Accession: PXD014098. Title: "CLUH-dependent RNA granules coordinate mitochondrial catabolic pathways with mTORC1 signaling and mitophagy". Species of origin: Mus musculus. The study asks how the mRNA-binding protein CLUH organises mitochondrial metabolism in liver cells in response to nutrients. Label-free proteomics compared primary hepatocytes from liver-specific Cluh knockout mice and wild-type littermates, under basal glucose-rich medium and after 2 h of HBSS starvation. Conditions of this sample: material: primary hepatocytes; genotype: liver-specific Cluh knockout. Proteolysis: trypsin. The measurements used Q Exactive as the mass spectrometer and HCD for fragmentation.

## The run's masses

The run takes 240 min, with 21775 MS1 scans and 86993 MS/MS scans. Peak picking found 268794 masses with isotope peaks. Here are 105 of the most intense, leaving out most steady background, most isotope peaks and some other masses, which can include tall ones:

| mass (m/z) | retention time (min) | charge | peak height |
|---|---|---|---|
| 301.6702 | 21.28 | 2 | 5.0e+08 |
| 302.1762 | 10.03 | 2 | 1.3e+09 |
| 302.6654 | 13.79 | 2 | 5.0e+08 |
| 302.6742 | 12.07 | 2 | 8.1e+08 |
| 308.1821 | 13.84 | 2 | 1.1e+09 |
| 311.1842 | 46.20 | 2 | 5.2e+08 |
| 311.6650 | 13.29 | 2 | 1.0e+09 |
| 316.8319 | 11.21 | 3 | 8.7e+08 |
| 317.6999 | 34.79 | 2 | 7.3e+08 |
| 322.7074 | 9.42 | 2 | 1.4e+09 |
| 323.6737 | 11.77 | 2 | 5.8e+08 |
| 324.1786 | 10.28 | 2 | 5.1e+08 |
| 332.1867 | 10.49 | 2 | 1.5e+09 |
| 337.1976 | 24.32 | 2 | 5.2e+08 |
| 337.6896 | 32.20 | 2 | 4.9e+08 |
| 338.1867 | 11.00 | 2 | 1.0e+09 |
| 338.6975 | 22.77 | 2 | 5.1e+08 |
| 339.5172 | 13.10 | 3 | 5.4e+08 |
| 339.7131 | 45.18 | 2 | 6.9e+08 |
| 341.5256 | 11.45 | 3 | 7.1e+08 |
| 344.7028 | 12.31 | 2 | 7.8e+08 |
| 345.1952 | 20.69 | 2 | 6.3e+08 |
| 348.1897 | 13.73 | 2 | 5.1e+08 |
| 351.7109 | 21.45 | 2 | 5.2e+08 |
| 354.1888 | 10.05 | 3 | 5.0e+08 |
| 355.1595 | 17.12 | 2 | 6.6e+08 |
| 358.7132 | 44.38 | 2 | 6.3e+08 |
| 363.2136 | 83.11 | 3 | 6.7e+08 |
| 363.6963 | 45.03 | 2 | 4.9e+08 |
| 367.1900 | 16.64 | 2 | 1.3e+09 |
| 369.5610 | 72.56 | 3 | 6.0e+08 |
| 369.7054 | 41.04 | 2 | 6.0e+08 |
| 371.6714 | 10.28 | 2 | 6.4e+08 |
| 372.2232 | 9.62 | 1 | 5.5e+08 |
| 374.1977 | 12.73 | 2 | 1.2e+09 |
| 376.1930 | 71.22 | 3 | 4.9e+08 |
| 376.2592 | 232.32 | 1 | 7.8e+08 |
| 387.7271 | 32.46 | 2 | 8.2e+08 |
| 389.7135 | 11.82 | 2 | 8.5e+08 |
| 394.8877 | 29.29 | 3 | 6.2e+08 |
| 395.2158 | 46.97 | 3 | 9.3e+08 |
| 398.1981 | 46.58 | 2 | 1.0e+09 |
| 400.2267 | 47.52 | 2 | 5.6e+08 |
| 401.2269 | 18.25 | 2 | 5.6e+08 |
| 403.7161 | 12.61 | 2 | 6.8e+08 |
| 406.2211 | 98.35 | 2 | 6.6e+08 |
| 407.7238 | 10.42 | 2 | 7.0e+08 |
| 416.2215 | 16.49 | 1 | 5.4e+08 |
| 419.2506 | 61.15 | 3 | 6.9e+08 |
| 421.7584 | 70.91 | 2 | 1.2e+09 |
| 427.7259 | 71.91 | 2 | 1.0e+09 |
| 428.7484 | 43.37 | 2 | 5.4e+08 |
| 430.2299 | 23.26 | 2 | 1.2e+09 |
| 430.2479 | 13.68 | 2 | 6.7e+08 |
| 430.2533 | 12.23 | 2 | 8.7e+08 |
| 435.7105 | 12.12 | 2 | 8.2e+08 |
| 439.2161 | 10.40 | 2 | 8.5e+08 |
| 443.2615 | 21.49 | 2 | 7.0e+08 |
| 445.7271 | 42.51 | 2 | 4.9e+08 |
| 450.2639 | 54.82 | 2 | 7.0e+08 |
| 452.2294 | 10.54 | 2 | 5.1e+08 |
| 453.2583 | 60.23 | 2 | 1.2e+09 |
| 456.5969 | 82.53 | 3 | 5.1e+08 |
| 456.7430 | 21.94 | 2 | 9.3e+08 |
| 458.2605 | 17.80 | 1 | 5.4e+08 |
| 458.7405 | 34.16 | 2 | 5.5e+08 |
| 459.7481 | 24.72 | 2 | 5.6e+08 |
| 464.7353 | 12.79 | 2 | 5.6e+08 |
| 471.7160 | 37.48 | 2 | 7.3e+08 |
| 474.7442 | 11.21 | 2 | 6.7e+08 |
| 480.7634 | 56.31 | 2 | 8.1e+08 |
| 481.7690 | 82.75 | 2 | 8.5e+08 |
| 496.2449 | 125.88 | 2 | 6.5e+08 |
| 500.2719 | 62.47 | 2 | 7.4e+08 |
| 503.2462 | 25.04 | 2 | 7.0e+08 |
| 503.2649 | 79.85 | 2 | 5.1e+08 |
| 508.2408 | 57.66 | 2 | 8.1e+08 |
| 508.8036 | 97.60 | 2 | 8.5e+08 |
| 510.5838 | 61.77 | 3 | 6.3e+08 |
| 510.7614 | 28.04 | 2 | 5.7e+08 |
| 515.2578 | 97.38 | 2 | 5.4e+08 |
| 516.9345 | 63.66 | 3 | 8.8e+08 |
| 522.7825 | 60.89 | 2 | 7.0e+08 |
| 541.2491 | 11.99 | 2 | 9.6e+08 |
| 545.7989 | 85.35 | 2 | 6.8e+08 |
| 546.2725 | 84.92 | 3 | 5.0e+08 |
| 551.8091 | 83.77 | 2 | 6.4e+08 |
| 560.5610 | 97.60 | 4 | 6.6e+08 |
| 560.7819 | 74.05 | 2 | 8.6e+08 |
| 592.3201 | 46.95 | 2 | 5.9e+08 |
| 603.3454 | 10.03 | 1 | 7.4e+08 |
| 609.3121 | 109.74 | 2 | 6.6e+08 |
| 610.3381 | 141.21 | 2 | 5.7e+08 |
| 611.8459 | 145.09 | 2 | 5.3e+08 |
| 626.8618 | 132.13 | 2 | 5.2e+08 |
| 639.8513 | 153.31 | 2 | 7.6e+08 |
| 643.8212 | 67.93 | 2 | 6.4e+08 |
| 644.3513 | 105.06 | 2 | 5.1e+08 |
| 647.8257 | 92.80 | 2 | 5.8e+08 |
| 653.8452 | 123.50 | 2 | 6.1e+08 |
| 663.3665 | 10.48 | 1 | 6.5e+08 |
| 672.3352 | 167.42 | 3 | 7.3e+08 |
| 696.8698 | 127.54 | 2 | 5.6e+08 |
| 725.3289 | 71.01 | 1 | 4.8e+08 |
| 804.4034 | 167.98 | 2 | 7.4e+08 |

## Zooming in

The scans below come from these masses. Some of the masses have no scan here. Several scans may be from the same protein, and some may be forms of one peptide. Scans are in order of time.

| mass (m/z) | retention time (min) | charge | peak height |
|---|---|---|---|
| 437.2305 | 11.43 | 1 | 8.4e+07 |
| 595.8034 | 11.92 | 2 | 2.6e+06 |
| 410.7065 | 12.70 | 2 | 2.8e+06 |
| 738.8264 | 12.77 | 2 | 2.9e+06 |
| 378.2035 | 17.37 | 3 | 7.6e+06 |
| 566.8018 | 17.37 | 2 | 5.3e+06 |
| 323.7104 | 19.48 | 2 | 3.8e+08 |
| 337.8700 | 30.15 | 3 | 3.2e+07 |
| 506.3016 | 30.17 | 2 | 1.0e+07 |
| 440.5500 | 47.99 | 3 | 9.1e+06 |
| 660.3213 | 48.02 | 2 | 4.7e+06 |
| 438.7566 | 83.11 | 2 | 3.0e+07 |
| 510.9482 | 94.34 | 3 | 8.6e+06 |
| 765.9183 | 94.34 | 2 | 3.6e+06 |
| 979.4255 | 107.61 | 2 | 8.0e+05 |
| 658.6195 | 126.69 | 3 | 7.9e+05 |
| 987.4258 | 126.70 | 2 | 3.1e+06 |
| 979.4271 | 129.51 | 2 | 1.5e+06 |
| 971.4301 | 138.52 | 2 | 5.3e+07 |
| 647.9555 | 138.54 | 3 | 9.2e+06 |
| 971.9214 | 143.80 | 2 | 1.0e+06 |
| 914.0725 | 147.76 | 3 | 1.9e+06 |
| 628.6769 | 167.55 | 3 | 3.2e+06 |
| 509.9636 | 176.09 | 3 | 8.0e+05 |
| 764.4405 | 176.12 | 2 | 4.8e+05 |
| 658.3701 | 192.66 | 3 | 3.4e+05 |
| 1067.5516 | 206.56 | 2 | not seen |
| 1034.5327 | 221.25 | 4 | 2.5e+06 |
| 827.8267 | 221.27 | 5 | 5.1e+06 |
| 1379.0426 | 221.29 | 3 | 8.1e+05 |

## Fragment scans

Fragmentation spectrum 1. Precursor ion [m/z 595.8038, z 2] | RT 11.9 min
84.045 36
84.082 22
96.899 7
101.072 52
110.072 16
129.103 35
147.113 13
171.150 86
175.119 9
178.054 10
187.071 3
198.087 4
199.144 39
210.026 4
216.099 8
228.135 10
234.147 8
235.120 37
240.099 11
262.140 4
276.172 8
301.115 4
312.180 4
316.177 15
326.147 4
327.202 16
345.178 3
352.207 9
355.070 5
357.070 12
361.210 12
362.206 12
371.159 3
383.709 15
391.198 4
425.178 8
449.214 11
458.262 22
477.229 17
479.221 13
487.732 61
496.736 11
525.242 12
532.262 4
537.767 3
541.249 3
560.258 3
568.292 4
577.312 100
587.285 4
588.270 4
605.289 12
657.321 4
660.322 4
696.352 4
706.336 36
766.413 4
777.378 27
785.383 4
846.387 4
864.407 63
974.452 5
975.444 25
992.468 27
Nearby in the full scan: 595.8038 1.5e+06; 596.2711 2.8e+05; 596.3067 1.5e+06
Labelled peaks:
  147.11 y1
  234.15 y2
  362.21 y3
  477.23 y4
  605.29 y5
  706.34 y6
  777.38 y7
  864.41 y8
  992.47 y9
  496.74 y9++
  199.14 b2
  327.20 b3
  129.10 y1-H2O
  345.18 y3-NH3
  588.27 y5-NH3
  846.39 y8-H2O
  974.45 y9-H2O
  975.44 y9-NH3
  487.73 y9-H2O++
  537.77 y10-NH3++
  171.15 a2
  587.29 p-NH3++
  198.09 internal QS-H2O
  216.10 internal QS
  228.14 internal VQ
  84.05 imm. Q-NH3
  84.08 imm. K-NH3
  101.07 imm. Q
Suggested sequence: VVQSATQDQSK [99%]
From: RNA-binding protein 28 (Rbm28, Q8CGC6)

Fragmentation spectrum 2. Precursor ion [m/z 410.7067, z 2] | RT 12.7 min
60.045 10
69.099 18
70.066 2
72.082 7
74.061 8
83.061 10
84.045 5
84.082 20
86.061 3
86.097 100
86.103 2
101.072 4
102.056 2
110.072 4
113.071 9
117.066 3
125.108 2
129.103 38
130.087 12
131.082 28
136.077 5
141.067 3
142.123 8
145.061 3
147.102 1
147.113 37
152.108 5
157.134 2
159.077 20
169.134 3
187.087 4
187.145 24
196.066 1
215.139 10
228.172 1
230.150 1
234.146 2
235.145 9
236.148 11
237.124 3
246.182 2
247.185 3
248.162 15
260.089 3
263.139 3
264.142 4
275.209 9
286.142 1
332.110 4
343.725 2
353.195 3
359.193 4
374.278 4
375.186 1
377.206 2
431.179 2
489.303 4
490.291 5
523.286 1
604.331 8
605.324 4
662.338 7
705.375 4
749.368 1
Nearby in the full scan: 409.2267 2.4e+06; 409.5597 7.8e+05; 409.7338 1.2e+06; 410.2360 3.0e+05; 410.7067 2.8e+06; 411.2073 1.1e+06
Labelled peaks:
  147.11 y1
  248.16 y2
  377.21 y3
  490.29 y4
  605.32 y5
  662.34 y6
  749.37 y7
  375.19 y7++
  159.08 b2
  129.10 y1-H2O
  130.09 y1-NH3
  230.15 y2-H2O
  359.19 y3-H2O
  141.07 b2-H2O
  131.08 a2
  117.07 internal SG-CO
  145.06 internal SG
  260.09 internal SGN[Deamidated]
  286.14 internal GN[Deamidated]L
  60.05 imm. S
  74.06 imm. T
  84.05 imm. E-H2O
  84.08 imm. K-NH3
  86.10 imm. L/I
  102.06 imm. E
Suggested sequence: ASGN[Deamidated]LETK [90%]
From: Non-selective voltage-gated ion channel VDAC3 (Vdac3, Q60931) (or a close relative)

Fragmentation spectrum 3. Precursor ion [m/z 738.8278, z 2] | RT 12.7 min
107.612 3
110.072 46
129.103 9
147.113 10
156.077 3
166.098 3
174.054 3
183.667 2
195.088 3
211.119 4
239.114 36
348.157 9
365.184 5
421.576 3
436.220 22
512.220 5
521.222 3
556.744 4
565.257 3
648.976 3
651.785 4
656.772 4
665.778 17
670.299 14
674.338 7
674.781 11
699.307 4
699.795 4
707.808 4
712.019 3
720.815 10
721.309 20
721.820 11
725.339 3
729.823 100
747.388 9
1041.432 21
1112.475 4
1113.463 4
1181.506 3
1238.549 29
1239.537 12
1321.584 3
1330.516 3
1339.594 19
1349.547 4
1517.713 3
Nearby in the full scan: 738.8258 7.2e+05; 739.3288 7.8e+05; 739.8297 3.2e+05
Labelled peaks:
  147.11 y1
  365.18 y2
  436.22 y3
  1181.51 y11
  1238.55 y12
  1339.59 y13
  670.30 y13++
  239.11 b2
  1041.43 b11
  521.22 b11++
  1112.48 b12
  556.74 b12++
  665.78 b13++
  129.10 y1-H2O
  348.16 y2-NH3
  1321.58 y13-H2O
  512.22 b11-H2O++
  656.77 b13-H2O++
  211.12 a2
  729.82 p-H2O++
  110.07 imm. H
Suggested sequence: HTGGGRESGSDAW[Dioxidation]K [40%]
From: Alpha-aminoadipic semialdehyde dehydrogenase (Aldh7a1, Q9DBF1), if the peptide is right

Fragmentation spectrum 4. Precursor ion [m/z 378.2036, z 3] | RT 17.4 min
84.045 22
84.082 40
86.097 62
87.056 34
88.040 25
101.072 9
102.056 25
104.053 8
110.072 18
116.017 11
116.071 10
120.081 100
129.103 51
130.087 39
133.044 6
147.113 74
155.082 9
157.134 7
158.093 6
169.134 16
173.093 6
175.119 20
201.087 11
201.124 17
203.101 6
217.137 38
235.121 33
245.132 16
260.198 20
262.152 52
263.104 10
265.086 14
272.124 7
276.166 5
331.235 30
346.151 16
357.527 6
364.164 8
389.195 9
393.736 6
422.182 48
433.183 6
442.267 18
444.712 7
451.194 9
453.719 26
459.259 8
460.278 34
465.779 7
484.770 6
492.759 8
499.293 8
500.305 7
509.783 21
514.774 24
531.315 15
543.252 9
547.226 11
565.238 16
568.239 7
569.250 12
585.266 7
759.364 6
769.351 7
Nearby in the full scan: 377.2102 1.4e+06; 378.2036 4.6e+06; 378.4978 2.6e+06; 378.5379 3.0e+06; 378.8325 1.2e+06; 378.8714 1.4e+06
Labelled peaks:
  147.11 y1
  260.20 y2
  331.24 y3
  460.28 y4
  531.32 y5
  459.26 y8++
  509.78 y9++
  129.10 y1-H2O
  130.09 y1-NH3
  442.27 y4-H2O
  585.27 b5-NH3
  87.06 a1
  272.12 internal AQ[Deamidated]A
  84.05 imm. E-H2O
  84.08 imm. K-NH3
  86.10 imm. L/I
  102.06 imm. E
Suggested sequence: NTRETAQ[Deamidated]AIK [99%]
From: Large ribosomal subunit protein uL22 (Rpl17, Q9CPR4)

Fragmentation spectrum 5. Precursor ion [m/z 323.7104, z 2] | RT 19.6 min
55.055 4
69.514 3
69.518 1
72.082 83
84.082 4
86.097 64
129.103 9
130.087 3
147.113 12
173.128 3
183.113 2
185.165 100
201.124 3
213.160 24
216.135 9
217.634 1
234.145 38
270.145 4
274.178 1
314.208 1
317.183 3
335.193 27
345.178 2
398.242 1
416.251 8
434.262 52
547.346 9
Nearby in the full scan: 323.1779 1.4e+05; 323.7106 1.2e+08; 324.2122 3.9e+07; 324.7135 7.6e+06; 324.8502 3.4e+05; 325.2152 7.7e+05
Labelled peaks: nothing assigned
Suggested sequence: no peptide assigned

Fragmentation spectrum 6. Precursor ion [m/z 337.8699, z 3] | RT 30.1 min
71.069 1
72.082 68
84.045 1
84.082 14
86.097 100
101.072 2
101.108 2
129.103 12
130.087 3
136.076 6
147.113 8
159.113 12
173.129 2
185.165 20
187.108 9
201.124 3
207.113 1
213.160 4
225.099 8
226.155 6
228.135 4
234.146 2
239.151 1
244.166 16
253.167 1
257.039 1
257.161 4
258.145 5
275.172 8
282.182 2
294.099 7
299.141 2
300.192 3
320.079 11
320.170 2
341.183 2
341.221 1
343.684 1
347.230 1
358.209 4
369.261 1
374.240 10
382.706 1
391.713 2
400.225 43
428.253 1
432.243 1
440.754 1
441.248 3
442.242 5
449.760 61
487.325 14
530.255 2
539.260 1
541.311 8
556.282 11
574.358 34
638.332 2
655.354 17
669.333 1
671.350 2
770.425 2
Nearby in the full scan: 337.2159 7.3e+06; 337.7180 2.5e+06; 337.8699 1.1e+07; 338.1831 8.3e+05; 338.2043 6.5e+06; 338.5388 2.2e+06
Labelled peaks:
  147.11 y1
  244.17 y2
  358.21 y3
  530.26 y5
  343.68 y6++
  400.23 y7++
  449.76 y8++
  213.16 b2
  129.10 y1-H2O
  130.09 y1-NH3
  226.16 y2-H2O
  341.18 y3-NH3
  669.33 y6-NH3
  391.71 y7-NH3++
  440.75 y8-H2O++
  441.25 y8-NH3++
  185.17 a2
  369.26 internal VLR
  442.24 internal LRGD
  72.08 imm. V
  84.08 imm. K-NH3
  86.10 imm. L/I
  101.11 imm. K
Suggested sequence: IVLRGDNPK [99%]
From: Signal peptidase complex subunit 3 (Spcs3, Q6ZWQ7)

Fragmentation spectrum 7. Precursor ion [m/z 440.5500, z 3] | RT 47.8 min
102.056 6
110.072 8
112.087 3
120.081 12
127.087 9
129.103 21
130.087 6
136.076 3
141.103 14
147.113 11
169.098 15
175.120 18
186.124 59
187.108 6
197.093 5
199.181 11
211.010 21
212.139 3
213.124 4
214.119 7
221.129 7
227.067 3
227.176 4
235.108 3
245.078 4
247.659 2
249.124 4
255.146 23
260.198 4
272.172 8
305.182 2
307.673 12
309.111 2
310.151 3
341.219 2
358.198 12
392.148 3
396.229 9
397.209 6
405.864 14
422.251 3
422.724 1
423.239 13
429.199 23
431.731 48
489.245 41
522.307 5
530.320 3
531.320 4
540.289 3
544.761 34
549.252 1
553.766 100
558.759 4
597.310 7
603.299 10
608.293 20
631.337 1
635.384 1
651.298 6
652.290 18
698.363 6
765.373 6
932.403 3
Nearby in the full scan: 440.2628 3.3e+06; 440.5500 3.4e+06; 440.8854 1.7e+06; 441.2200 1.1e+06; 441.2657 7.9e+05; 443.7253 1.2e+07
Labelled peaks:
  175.12 y1
  307.67 y5++
  358.20 y6++
  431.73 y7++
  489.25 y8++
  553.77 y9++
  603.30 y10++
  214.12 b2
  540.29 y4-NH3
  597.31 y5-NH3
  698.36 y6-NH3
  422.72 y7-H2O++
  544.76 y9-H2O++
  197.09 b2-NH3
  186.12 a2
  221.13 internal FT-CO
  227.07 internal ED-H2O
  245.08 internal ED
  249.12 internal FT
  392.15 internal EDF
  102.06 imm. E
  112.09 imm. R-NH3
  120.08 imm. F
Suggested sequence: NVEDFTGPRER [99%]
From: Signal peptidase complex subunit 3 (Spcs3, Q6ZWQ7)

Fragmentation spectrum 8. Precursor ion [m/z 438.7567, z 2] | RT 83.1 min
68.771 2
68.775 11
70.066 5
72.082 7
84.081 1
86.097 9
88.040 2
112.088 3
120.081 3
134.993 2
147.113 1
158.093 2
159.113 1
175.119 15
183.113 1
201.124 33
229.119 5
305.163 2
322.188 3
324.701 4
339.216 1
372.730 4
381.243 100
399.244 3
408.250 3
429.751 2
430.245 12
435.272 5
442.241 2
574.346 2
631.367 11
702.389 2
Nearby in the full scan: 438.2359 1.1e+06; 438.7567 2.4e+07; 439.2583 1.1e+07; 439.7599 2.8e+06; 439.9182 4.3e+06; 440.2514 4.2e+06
Labelled peaks:
  175.12 y1
  322.19 y2
  435.27 y3
  324.70 y5++
  381.24 y6++
  229.12 b2
  442.24 b4
  702.39 b6
  158.09 y1-NH3
  305.16 y2-NH3
  574.35 y4-NH3
  631.37 y5-NH3
  372.73 y6-NH3++
  88.04 a1
  201.12 a2
  429.75 p-H2O++
  430.25 p-NH3++
  86.10 imm. L/I
  112.09 imm. R-NH3
  120.08 imm. F
Suggested sequence: DLGRIFR [80%]
From: Alpha-aminoadipic semialdehyde dehydrogenase (Aldh7a1, Q9DBF1), if the peptide is right

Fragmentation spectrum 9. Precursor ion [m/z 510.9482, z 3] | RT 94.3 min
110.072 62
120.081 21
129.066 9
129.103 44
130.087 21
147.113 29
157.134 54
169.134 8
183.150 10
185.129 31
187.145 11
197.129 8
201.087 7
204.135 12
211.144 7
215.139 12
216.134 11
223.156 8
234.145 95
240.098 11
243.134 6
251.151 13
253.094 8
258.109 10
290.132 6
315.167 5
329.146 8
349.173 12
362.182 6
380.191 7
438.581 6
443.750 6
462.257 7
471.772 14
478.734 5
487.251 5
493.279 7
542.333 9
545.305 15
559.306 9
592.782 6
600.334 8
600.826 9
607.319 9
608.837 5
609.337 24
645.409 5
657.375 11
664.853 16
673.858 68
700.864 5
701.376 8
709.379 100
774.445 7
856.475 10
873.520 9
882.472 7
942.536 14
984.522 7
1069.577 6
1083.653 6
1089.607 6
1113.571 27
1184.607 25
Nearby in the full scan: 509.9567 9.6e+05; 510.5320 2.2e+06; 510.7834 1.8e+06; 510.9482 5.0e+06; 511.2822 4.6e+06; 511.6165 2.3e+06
Labelled peaks:
  147.11 y1
  234.15 y2
  349.17 y3
  462.26 y4
  942.54 y8
  471.77 y8++
  1089.61 y9
  545.31 y9++
  609.34 y10++
  673.86 y11++
  709.38 y12++
  185.13 b2
  1069.58 b9
  129.10 y1-H2O
  130.09 y1-NH3
  216.13 y2-H2O
  600.33 y10-H2O++
  600.83 y10-NH3++
  664.85 y11-H2O++
  700.86 y12-NH3++
  157.13 a2
  201.09 internal AE
  240.10 internal EQ-H2O
  258.11 internal EQ
  329.15 internal AEQ
  120.08 imm. F
Suggested sequence: LAEQFPRQVLDSK [99%]
From: Transcription factor BTF3 homolog 4 (Btf3l4, Q9CQH7)

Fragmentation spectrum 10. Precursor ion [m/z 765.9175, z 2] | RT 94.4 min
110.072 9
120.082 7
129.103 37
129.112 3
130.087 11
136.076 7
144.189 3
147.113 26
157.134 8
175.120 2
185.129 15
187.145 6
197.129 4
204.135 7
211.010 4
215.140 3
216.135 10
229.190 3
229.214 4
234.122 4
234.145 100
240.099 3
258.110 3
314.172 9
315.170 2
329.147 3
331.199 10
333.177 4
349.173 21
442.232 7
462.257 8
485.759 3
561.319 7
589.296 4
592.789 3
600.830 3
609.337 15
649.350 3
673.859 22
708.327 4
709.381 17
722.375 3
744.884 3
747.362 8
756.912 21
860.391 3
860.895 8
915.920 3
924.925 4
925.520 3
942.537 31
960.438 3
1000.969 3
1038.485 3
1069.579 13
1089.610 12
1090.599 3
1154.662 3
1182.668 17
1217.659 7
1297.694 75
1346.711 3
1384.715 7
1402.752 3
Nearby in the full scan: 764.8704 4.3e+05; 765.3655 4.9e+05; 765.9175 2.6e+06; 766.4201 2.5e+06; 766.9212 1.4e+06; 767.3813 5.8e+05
Same neutral mass as scan 9, at another charge and at about the same time. Recurring here: scan 9's y2, y3, y4, y8, y9, y10++, y11++ and y12++.
Labelled peaks:
  147.11 y1
  234.15 y2
  349.17 y3
  462.26 y4
  942.54 y8
  1089.61 y9
  1217.66 y10
  609.34 y10++
  1346.71 y11
  673.86 y11++
  709.38 y12++
  185.13 b2
  314.17 b3
  442.23 b4
  589.30 b5
  485.76 b8++
  1069.58 b9
  1182.67 b10
  1297.69 b11
  649.35 b11++
  1384.72 b12
  129.10 y1-H2O
  130.09 y1-NH3
  216.14 y2-H2O
  925.52 y8-NH3
  600.83 y10-NH3++
  157.13 a2
  756.91 p-H2O++
  240.10 internal EQ-H2O
  258.11 internal EQ
  329.15 internal AEQ
  120.08 imm. F
Suggested sequence: LAEQFPRQVLDSK [99%]
From: Transcription factor BTF3 homolog 4 (Btf3l4, Q9CQH7)

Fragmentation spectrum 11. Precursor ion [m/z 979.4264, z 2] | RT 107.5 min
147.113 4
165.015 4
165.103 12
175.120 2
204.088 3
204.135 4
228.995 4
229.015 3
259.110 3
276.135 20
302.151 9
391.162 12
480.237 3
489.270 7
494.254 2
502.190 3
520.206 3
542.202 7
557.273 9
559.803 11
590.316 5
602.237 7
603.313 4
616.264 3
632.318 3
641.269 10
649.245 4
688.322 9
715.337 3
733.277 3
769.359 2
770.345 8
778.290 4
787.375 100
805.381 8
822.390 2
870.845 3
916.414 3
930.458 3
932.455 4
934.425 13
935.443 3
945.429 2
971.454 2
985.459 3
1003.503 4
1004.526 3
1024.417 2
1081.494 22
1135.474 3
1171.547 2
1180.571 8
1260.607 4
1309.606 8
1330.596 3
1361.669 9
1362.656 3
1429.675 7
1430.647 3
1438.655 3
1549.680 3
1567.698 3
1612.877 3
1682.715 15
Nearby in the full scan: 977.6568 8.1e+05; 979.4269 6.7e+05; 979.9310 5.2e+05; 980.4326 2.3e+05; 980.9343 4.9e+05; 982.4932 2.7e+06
Labelled peaks:
  147.11 y1
  489.27 y4
  603.31 y5
  805.38 y6
  934.43 y7
  1081.49 y8
  1180.57 y9
  1309.61 y10
  1438.66 y11
  1567.70 y12
  1682.72 y13
  276.14 b2
  391.16 b3
  520.21 b4
  649.25 b5
  778.29 b6
  1024.42 b8
  787.38 y6-H2O
  916.41 y7-H2O
  1549.68 y12-H2O
  259.11 b2-NH3
  502.19 b4-H2O
  1135.47 b9-H2O
Suggested sequence: FQDEEEVFEW[Oxidation]NNEVK [90%]
From: Alpha-aminoadipic semialdehyde dehydrogenase (Aldh7a1, Q9DBF1)

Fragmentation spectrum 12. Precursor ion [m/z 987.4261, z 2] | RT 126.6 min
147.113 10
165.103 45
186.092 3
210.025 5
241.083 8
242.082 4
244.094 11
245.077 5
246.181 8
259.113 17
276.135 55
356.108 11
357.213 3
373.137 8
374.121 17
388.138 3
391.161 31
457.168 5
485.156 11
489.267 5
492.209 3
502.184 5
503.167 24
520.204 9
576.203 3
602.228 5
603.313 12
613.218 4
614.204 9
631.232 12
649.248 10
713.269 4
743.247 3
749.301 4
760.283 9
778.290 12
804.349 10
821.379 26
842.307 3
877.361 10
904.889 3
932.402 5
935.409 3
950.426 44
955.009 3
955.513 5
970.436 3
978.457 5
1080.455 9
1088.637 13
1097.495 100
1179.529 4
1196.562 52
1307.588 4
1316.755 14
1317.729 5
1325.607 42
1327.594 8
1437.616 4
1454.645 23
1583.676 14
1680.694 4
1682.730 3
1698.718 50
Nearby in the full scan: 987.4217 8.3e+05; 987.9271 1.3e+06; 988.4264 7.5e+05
Against scan 11, the neutral mass is about 16.00 Da heavier. Shared peaks include scan 11's b2, b3, b4, b5, b6, y1, y4 and y5. Moved by the same mass: scan 11's y6 to 821.38, y7 to 950.43, y8 to 1097.50, y9 to 1196.56, y10 to 1325.61.
Labelled peaks:
  147.11 y1
  246.18 y2
  489.27 y4
  603.31 y5
  821.38 y6
  950.43 y7
  1097.50 y8
  1196.56 y9
  1325.61 y10
  1454.65 y11
  1583.68 y12
  1698.72 y13
  276.14 b2
  391.16 b3
  520.20 b4
  649.25 b5
  778.29 b6
  877.36 b7
  357.21 y3-H2O
  804.35 y6-NH3
  932.40 y7-H2O
  1080.46 y8-NH3
  1179.53 y9-NH3
  1307.59 y10-H2O
  1437.62 y11-NH3
  1680.69 y13-H2O
  904.89 y14-H2O++
  631.23 b5-H2O
  760.28 b6-H2O
  492.21 a4
  244.09 internal QD
  245.08 internal DE
  356.11 internal DEE-H2O
  373.14 internal QDE
  374.12 internal DEE
  388.14 internal EEE
  503.17 internal DEEE
  576.20 internal EW[Dioxidation]NN
Suggested sequence: FQDEEEVFEW[Dioxidation]NNEVK [90%]
From: Alpha-aminoadipic semialdehyde dehydrogenase (Aldh7a1, Q9DBF1)

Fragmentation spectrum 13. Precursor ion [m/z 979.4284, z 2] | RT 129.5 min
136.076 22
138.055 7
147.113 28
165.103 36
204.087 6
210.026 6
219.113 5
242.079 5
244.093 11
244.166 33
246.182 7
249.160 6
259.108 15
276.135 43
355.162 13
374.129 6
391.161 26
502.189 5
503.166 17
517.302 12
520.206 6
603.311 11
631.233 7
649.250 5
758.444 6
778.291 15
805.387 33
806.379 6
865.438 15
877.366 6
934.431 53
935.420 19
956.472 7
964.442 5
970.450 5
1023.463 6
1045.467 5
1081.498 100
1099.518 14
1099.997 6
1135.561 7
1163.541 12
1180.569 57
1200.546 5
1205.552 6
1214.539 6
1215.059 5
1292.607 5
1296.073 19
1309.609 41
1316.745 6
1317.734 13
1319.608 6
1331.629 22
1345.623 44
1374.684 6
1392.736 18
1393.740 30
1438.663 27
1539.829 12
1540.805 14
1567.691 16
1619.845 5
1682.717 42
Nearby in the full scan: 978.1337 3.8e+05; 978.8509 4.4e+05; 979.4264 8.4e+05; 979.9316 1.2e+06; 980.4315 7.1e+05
The same precursor as scan 11, but 22 min later. Shared peaks include that scan's y6, y7, y8, y9, y10, y11, y12 and y13.
Labelled peaks:
  147.11 y1
  246.18 y2
  603.31 y5
  805.39 y6
  934.43 y7
  1081.50 y8
  1180.57 y9
  1309.61 y10
  1438.66 y11
  1567.69 y12
  1682.72 y13
  276.14 b2
  391.16 b3
  520.21 b4
  649.25 b5
  778.29 b6
  877.37 b7
  1163.54 y9-NH3
  259.11 b2-NH3
  631.23 b5-H2O
  244.09 internal QD
  503.17 internal DEEE
Suggested sequence: FQDEEEVFEW[Oxidation]NNEVK [90%]
From: Alpha-aminoadipic semialdehyde dehydrogenase (Aldh7a1, Q9DBF1)

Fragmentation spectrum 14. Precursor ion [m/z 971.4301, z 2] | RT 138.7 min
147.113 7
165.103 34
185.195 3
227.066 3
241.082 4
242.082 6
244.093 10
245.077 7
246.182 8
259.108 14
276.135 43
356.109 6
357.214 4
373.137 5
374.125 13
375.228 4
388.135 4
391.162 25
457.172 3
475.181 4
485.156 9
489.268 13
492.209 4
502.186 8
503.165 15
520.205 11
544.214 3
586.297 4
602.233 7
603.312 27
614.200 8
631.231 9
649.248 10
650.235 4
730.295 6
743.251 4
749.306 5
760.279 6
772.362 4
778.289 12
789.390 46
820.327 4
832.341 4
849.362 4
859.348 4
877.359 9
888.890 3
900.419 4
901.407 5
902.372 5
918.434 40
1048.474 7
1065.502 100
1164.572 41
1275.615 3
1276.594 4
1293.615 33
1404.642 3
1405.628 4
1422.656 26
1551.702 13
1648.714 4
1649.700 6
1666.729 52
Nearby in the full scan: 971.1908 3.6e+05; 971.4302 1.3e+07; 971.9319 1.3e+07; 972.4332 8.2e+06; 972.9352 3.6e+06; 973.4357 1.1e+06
Against scan 11, the neutral mass is about 15.99 Da lighter. Recurring here: that scan's b2, b3, b4, b5, b6, y1, y4 and y5. Moved by the same mass: that scan's y6 to 789.39, y7 to 918.43, y8 to 1065.50, y9 to 1164.57, y10 to 1293.62.
Labelled peaks:
  147.11 y1
  246.18 y2
  375.23 y3
  489.27 y4
  603.31 y5
  789.39 y6
  918.43 y7
  1065.50 y8
  1164.57 y9
  1293.62 y10
  1422.66 y11
  1551.70 y12
  1666.73 y13
  276.14 b2
  391.16 b3
  520.21 b4
  649.25 b5
  778.29 b6
  877.36 b7
  357.21 y3-H2O
  772.36 y6-NH3
  900.42 y7-H2O
  901.41 y7-NH3
  1048.47 y8-NH3
  1276.59 y10-NH3
  1404.64 y11-H2O
  1405.63 y11-NH3
  1648.71 y13-H2O
  1649.70 y13-NH3
  888.89 y14-H2O++
  259.11 b2-NH3
  631.23 b5-H2O
  760.28 b6-H2O
  859.35 b7-H2O
  492.21 a4
  849.36 a7
  227.07 internal DE-H2O
  244.09 internal QD
  245.08 internal DE
  373.14 internal QDE
  388.14 internal EEE
  503.17 internal DEEE
  544.21 internal EWNN
Suggested sequence: FQDEEEVFEWNNEVK [99%]
From: Alpha-aminoadipic semialdehyde dehydrogenase (Aldh7a1, Q9DBF1)

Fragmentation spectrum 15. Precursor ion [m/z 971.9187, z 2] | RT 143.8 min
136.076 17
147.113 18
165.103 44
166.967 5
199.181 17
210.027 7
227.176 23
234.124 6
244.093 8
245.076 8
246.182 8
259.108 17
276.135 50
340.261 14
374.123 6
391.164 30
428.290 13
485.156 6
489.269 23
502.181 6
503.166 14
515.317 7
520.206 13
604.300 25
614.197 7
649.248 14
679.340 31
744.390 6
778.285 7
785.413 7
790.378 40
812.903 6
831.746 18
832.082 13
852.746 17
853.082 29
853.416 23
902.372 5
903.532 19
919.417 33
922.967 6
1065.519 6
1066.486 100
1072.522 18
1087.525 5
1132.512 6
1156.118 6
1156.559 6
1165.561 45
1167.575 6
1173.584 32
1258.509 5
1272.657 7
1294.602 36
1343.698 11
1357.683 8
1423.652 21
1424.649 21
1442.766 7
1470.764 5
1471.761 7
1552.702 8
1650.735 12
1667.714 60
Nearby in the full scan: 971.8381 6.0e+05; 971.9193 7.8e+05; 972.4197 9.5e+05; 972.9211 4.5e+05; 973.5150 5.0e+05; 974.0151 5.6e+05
Relative to scan 14, this peptide measures about 0.98 Da heavier. Recurring here: scan 14's b2, b3, b4, b5, b6, y1, y2 and y4. Moved by the same mass: scan 14's y5 to 604.30, y6 to 790.38, y7 to 919.42, y8 to 1066.49, y9 to 1165.56.
Labelled peaks:
  147.11 y1
  246.18 y2
  489.27 y4
  604.30 y5
  790.38 y6
  919.42 y7
  1066.49 y8
  1165.56 y9
  1294.60 y10
  1423.65 y11
  1552.70 y12
  1667.71 y13
  276.14 b2
  391.16 b3
  520.21 b4
  649.25 b5
  778.29 b6
  259.11 b2-NH3
  244.09 internal QD
  245.08 internal DE
  374.12 internal DEE
  502.18 internal QDEE
  503.17 internal DEEE
  1424.65 y11 M+1
Suggested sequence: FQDEEEVFEWN[Deamidated]NEVK [98%]
From: Alpha-aminoadipic semialdehyde dehydrogenase (Aldh7a1, Q9DBF1)

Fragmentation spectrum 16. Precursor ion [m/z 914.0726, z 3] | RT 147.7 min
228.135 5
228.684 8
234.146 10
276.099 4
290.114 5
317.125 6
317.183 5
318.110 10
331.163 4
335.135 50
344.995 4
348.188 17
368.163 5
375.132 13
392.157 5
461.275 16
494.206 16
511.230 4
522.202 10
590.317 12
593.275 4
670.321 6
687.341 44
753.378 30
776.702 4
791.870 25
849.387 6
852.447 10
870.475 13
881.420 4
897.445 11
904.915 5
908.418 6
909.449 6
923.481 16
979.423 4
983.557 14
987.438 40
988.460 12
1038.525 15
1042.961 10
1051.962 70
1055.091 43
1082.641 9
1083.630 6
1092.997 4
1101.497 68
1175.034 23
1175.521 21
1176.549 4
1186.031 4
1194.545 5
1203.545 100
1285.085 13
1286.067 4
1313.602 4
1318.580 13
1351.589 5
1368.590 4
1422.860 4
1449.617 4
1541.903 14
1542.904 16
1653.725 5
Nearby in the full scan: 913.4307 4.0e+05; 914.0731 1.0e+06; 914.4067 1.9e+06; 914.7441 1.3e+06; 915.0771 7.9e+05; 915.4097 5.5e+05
Labelled peaks:
  234.15 y2
  348.19 y3
  461.28 y4
  590.32 y5
  753.38 y6
  852.45 y7
  923.48 y8
  1038.53 y9
  791.87 y14++
  849.39 y15++
  987.44 y17++
  1051.96 y18++
  1101.50 y19++
  1175.03 y20++
  1203.55 y21++
  1285.09 y22++
  1313.60 y23++
  335.14 b3
  392.16 b4
  331.16 y3-NH3
  1042.96 y18-H2O++
  1093.00 y19-NH3++
  1194.55 y21-H2O++
  317.13 b3-H2O
  318.11 b3-NH3
  375.13 b4-NH3
  522.20 b5-NH3
  228.14 internal LN
  368.16 internal YGF
Suggested sequence: NGYGFVEFEDSRDADDAVYELNSK [99%]
From: Serine/arginine-rich splicing factor 6 (Srsf6, Q3TWW8)

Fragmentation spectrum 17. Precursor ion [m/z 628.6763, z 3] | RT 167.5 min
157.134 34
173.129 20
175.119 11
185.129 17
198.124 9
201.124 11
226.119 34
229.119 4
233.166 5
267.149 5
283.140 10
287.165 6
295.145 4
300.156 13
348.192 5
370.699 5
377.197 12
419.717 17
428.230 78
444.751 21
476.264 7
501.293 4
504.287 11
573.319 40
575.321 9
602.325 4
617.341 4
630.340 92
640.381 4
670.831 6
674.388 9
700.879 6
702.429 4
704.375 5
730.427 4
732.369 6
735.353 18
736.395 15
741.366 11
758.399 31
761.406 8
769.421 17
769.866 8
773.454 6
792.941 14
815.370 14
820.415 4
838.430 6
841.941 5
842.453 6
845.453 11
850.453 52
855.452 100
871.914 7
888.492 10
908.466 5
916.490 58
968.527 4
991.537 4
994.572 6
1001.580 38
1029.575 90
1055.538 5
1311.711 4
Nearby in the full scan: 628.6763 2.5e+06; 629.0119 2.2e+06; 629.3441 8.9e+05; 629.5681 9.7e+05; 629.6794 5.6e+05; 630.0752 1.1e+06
Labelled peaks:
  175.12 y1
  377.20 y3
  476.26 y4
  573.32 y5
  287.17 y5++
  630.34 y6
  758.40 y7
  855.45 y8
  428.23 y8++
  700.88 y12++
  736.40 y13++
  792.94 y14++
  850.45 y15++
  185.13 b2
  300.16 b3
  640.38 b6
  769.42 b7
  916.49 b8
  1029.58 b9
  1311.71 b12
  741.37 y7-NH3
  838.43 y8-NH3
  419.72 y8-NH3++
  841.94 y15-NH3++
  157.13 a2
  888.49 a8
  1001.58 a9
  198.12 internal PQ-CO
  226.12 internal PQ
  229.12 internal LD
  283.14 internal PQG
Suggested sequence: ALDLAREFLPQGPVAMR [99%]
From: Methylglutaconyl-CoA hydratase, mitochondrial (Auh, Q9JLZ3)
Likely also present: TVFFWAPIM[Oxidation]K, charge 2, m/z 628.33; its peaks: b2 201.12, b3 348.19, y4 504.29, y5 575.32, y6 761.41, y7 908.47, y8 1055.54

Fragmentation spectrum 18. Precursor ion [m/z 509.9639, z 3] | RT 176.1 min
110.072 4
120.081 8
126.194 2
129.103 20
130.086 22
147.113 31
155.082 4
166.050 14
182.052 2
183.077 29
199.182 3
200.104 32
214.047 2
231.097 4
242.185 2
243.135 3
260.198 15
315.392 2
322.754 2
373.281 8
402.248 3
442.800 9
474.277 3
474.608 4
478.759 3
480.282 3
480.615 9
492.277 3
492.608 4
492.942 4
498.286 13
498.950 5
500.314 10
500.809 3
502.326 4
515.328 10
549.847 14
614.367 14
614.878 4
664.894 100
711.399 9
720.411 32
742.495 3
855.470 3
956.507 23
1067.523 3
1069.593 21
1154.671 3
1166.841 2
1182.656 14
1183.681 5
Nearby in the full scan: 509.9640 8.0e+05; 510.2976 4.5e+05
Labelled peaks:
  147.11 y1
  260.20 y2
  373.28 y3
  502.33 y4
  442.80 y7++
  500.31 y8++
  549.85 y9++
  614.37 y10++
  664.89 y11++
  200.10 b2
  129.10 y1-H2O
  130.09 y1-NH3
  242.19 y2-H2O
  720.41 y12-NH3++
  183.08 b2-NH3
  231.10 internal TE
  243.14 internal LE
Suggested sequence: AQTEVDRLLEILK [99%]
From: ELKS/Rab6-interacting/CAST family member 1 (Erc1, Q99MI1)

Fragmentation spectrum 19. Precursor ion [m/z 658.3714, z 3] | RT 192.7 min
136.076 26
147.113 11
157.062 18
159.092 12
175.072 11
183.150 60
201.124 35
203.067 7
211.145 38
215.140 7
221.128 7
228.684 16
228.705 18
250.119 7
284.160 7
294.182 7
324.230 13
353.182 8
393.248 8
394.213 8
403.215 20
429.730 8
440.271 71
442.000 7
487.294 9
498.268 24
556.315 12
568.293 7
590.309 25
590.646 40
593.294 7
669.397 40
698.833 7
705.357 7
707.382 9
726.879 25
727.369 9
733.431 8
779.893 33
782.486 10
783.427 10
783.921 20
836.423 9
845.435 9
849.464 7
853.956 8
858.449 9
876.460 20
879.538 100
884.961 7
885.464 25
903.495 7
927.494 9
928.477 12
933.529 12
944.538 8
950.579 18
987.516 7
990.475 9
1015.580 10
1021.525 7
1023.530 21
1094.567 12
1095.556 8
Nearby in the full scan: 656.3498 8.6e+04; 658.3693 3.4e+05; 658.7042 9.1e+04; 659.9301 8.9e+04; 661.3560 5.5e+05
Labelled peaks:
  147.11 y1
  294.18 y2
  393.25 y3
  556.32 y4
  669.40 y5
  782.49 y6
  879.54 y7
  440.27 y7++
  950.58 y8
  876.46 b8
  1023.53 b9
  1094.57 b10
  858.45 b8-H2O
  429.73 b8-H2O++
  324.23 internal PIL
  487.29 internal PILY
  733.43 internal PILYVF
  136.08 imm. Y
Suggested sequence: APIVHQETFAPILYVFK [99%]
From: Alpha-aminoadipic semialdehyde dehydrogenase (Aldh7a1, Q9DBF1)

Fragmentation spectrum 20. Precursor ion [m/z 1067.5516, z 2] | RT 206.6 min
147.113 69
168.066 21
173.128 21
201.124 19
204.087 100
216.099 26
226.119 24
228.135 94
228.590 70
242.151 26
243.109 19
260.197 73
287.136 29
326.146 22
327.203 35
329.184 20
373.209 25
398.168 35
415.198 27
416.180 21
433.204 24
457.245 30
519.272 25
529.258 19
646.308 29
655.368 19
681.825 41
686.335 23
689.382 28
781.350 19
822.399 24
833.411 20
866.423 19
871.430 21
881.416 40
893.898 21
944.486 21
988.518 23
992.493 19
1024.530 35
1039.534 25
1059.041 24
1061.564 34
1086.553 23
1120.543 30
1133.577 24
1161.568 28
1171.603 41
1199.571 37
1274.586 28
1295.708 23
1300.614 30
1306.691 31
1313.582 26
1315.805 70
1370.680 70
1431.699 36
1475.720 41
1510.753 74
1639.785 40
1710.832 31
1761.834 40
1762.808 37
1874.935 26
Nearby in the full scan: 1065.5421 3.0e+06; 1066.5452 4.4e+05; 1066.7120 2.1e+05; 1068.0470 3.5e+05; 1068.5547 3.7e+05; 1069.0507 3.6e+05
Labelled peaks:
  147.11 y1
  260.20 y2
  201.12 b2
  329.18 b3
  1171.60 b10
  1431.70 b12
  1761.83 b15
  881.42 b15++
  1874.94 b16
  173.13 a2
  1059.04 p-NH3++
Suggested sequence: SLQLLMDRVDEMSQDIIK [55%]
From: Eukaryotic translation initiation factor 3 subunit H (Eif3h, Q91WK2), if the peptide is right

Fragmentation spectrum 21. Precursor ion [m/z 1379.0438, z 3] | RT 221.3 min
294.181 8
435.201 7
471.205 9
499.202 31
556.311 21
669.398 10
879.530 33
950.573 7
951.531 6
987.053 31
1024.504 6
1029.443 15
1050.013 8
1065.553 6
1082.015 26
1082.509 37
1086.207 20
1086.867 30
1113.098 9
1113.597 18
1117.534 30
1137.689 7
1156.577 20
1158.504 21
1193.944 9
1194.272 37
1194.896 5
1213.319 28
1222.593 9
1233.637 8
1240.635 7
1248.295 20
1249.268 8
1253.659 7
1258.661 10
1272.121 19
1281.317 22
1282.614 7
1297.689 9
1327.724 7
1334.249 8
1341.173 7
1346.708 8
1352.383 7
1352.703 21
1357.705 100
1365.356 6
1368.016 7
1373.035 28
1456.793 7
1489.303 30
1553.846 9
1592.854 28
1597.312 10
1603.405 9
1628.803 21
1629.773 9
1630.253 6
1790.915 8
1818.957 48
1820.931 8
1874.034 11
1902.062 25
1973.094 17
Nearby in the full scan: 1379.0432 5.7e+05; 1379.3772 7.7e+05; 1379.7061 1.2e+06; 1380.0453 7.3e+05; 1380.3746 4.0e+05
Relative to scan 19, the neutral mass is about 2162.02 Da heavier. The peaks in common include scan 19's y2, y4, y5, y7 and y8.
Labelled peaks:
  294.18 y2
  556.31 y4
  669.40 y5
  879.53 y7
  950.57 y8
  1327.72 y11
  1592.85 y13
  1902.06 y16
  951.53 y16++
  1973.09 y17
  987.05 y17++
  1113.10 y19++
  1489.30 y27++
  1553.85 y28++
  1818.96 y33++
  1258.66 y34+++
  499.20 b4
  1029.44 b9
  1158.50 b10
  1024.50 b19++
  1082.02 b20++
  1117.53 b21++
  1222.59 b23++
  1272.12 b24++
  1628.80 b30++
  435.20 b4-CH4SO
  471.21 a4
  1357.71 p-CH4SO+++
  1373.04 p-H2O+++
  1082.51 b20++ M+1
  1113.60 y19++ M+1
Suggested sequence: VM[Oxidation]DHPGNYVEPTIVTGLAHDAPIVHQETFAPILYVFK [90%]
From: Alpha-aminoadipic semialdehyde dehydrogenase (Aldh7a1, Q9DBF1)

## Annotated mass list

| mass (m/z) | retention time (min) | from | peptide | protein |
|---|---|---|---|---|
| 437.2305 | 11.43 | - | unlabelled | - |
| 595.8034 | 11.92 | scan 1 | VVQSATQDQSK | Rbm28 |
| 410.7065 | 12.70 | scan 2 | ASGN[Deamidated]LETK | Vdac3 (or a close relative) |
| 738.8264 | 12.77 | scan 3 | HTGGGRESGSDAW[Dioxidation]K (only a guess) | Aldh7a1, if the peptide is right |
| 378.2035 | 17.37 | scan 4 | NTRETAQ[Deamidated]AIK | Rpl17 |
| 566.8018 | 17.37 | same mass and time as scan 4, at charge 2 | NTRETAQ[Deamidated]AIK | Rpl17 |
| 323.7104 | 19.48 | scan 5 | unlabelled | - |
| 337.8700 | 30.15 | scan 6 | IVLRGDNPK | Spcs3 |
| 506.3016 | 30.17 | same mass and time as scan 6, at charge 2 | IVLRGDNPK | Spcs3 |
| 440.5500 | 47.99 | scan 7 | NVEDFTGPRER | Spcs3 |
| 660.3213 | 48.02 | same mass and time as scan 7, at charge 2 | NVEDFTGPRER | Spcs3 |
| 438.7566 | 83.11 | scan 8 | DLGRIFR (uncertain) | Aldh7a1, if the peptide is right |
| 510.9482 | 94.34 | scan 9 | LAEQFPRQVLDSK | Btf3l4 |
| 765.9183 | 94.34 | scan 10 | LAEQFPRQVLDSK | Btf3l4 |
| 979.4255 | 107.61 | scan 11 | FQDEEEVFEW[Oxidation]NNEVK | Aldh7a1 |
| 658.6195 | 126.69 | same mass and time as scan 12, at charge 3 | FQDEEEVFEW[Dioxidation]NNEVK | Aldh7a1 |
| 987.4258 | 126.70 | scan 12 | FQDEEEVFEW[Dioxidation]NNEVK | Aldh7a1 |
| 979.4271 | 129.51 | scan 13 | FQDEEEVFEW[Oxidation]NNEVK | Aldh7a1 |
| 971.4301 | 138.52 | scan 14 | FQDEEEVFEWNNEVK | Aldh7a1 |
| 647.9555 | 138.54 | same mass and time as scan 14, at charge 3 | FQDEEEVFEWNNEVK | Aldh7a1 |
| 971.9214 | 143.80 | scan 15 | FQDEEEVFEWN[Deamidated]NEVK | Aldh7a1 |
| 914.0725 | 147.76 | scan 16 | NGYGFVEFEDSRDADDAVYELNSK | Srsf6 |
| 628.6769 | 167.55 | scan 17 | ALDLAREFLPQGPVAMR | Auh |
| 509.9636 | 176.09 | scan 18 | AQTEVDRLLEILK | Erc1 |
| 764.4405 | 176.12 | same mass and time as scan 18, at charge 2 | AQTEVDRLLEILK | Erc1 |
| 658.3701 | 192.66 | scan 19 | APIVHQETFAPILYVFK | Aldh7a1 |
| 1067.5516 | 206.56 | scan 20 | SLQLLMDRVDEMSQDIIK (uncertain) | Eif3h, if the peptide is right |
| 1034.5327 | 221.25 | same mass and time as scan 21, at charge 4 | VM[Oxidation]DHPGNYVEPTIVTGLAHDAPIVHQETFAPILYVFK | Aldh7a1 |
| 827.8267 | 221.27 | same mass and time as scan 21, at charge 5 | VM[Oxidation]DHPGNYVEPTIVTGLAHDAPIVHQETFAPILYVFK | Aldh7a1 |
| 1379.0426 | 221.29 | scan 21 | VM[Oxidation]DHPGNYVEPTIVTGLAHDAPIVHQETFAPILYVFK | Aldh7a1 |

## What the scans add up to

- Scans 6 and 7: 2 peptides of Signal peptidase complex subunit 3 (Spcs3, Q6ZWQ7). These scans cover residues 50-60 and 109-117 of its 180 residues.
- Scans 11, 12, 13, 14, 15, 19 and 21: 3 peptides of Alpha-aminoadipic semialdehyde dehydrogenase (Aldh7a1, Q9DBF1). These scans cover residues 401-452 of its 539 residues. Scans 3 and 8 may belong here too.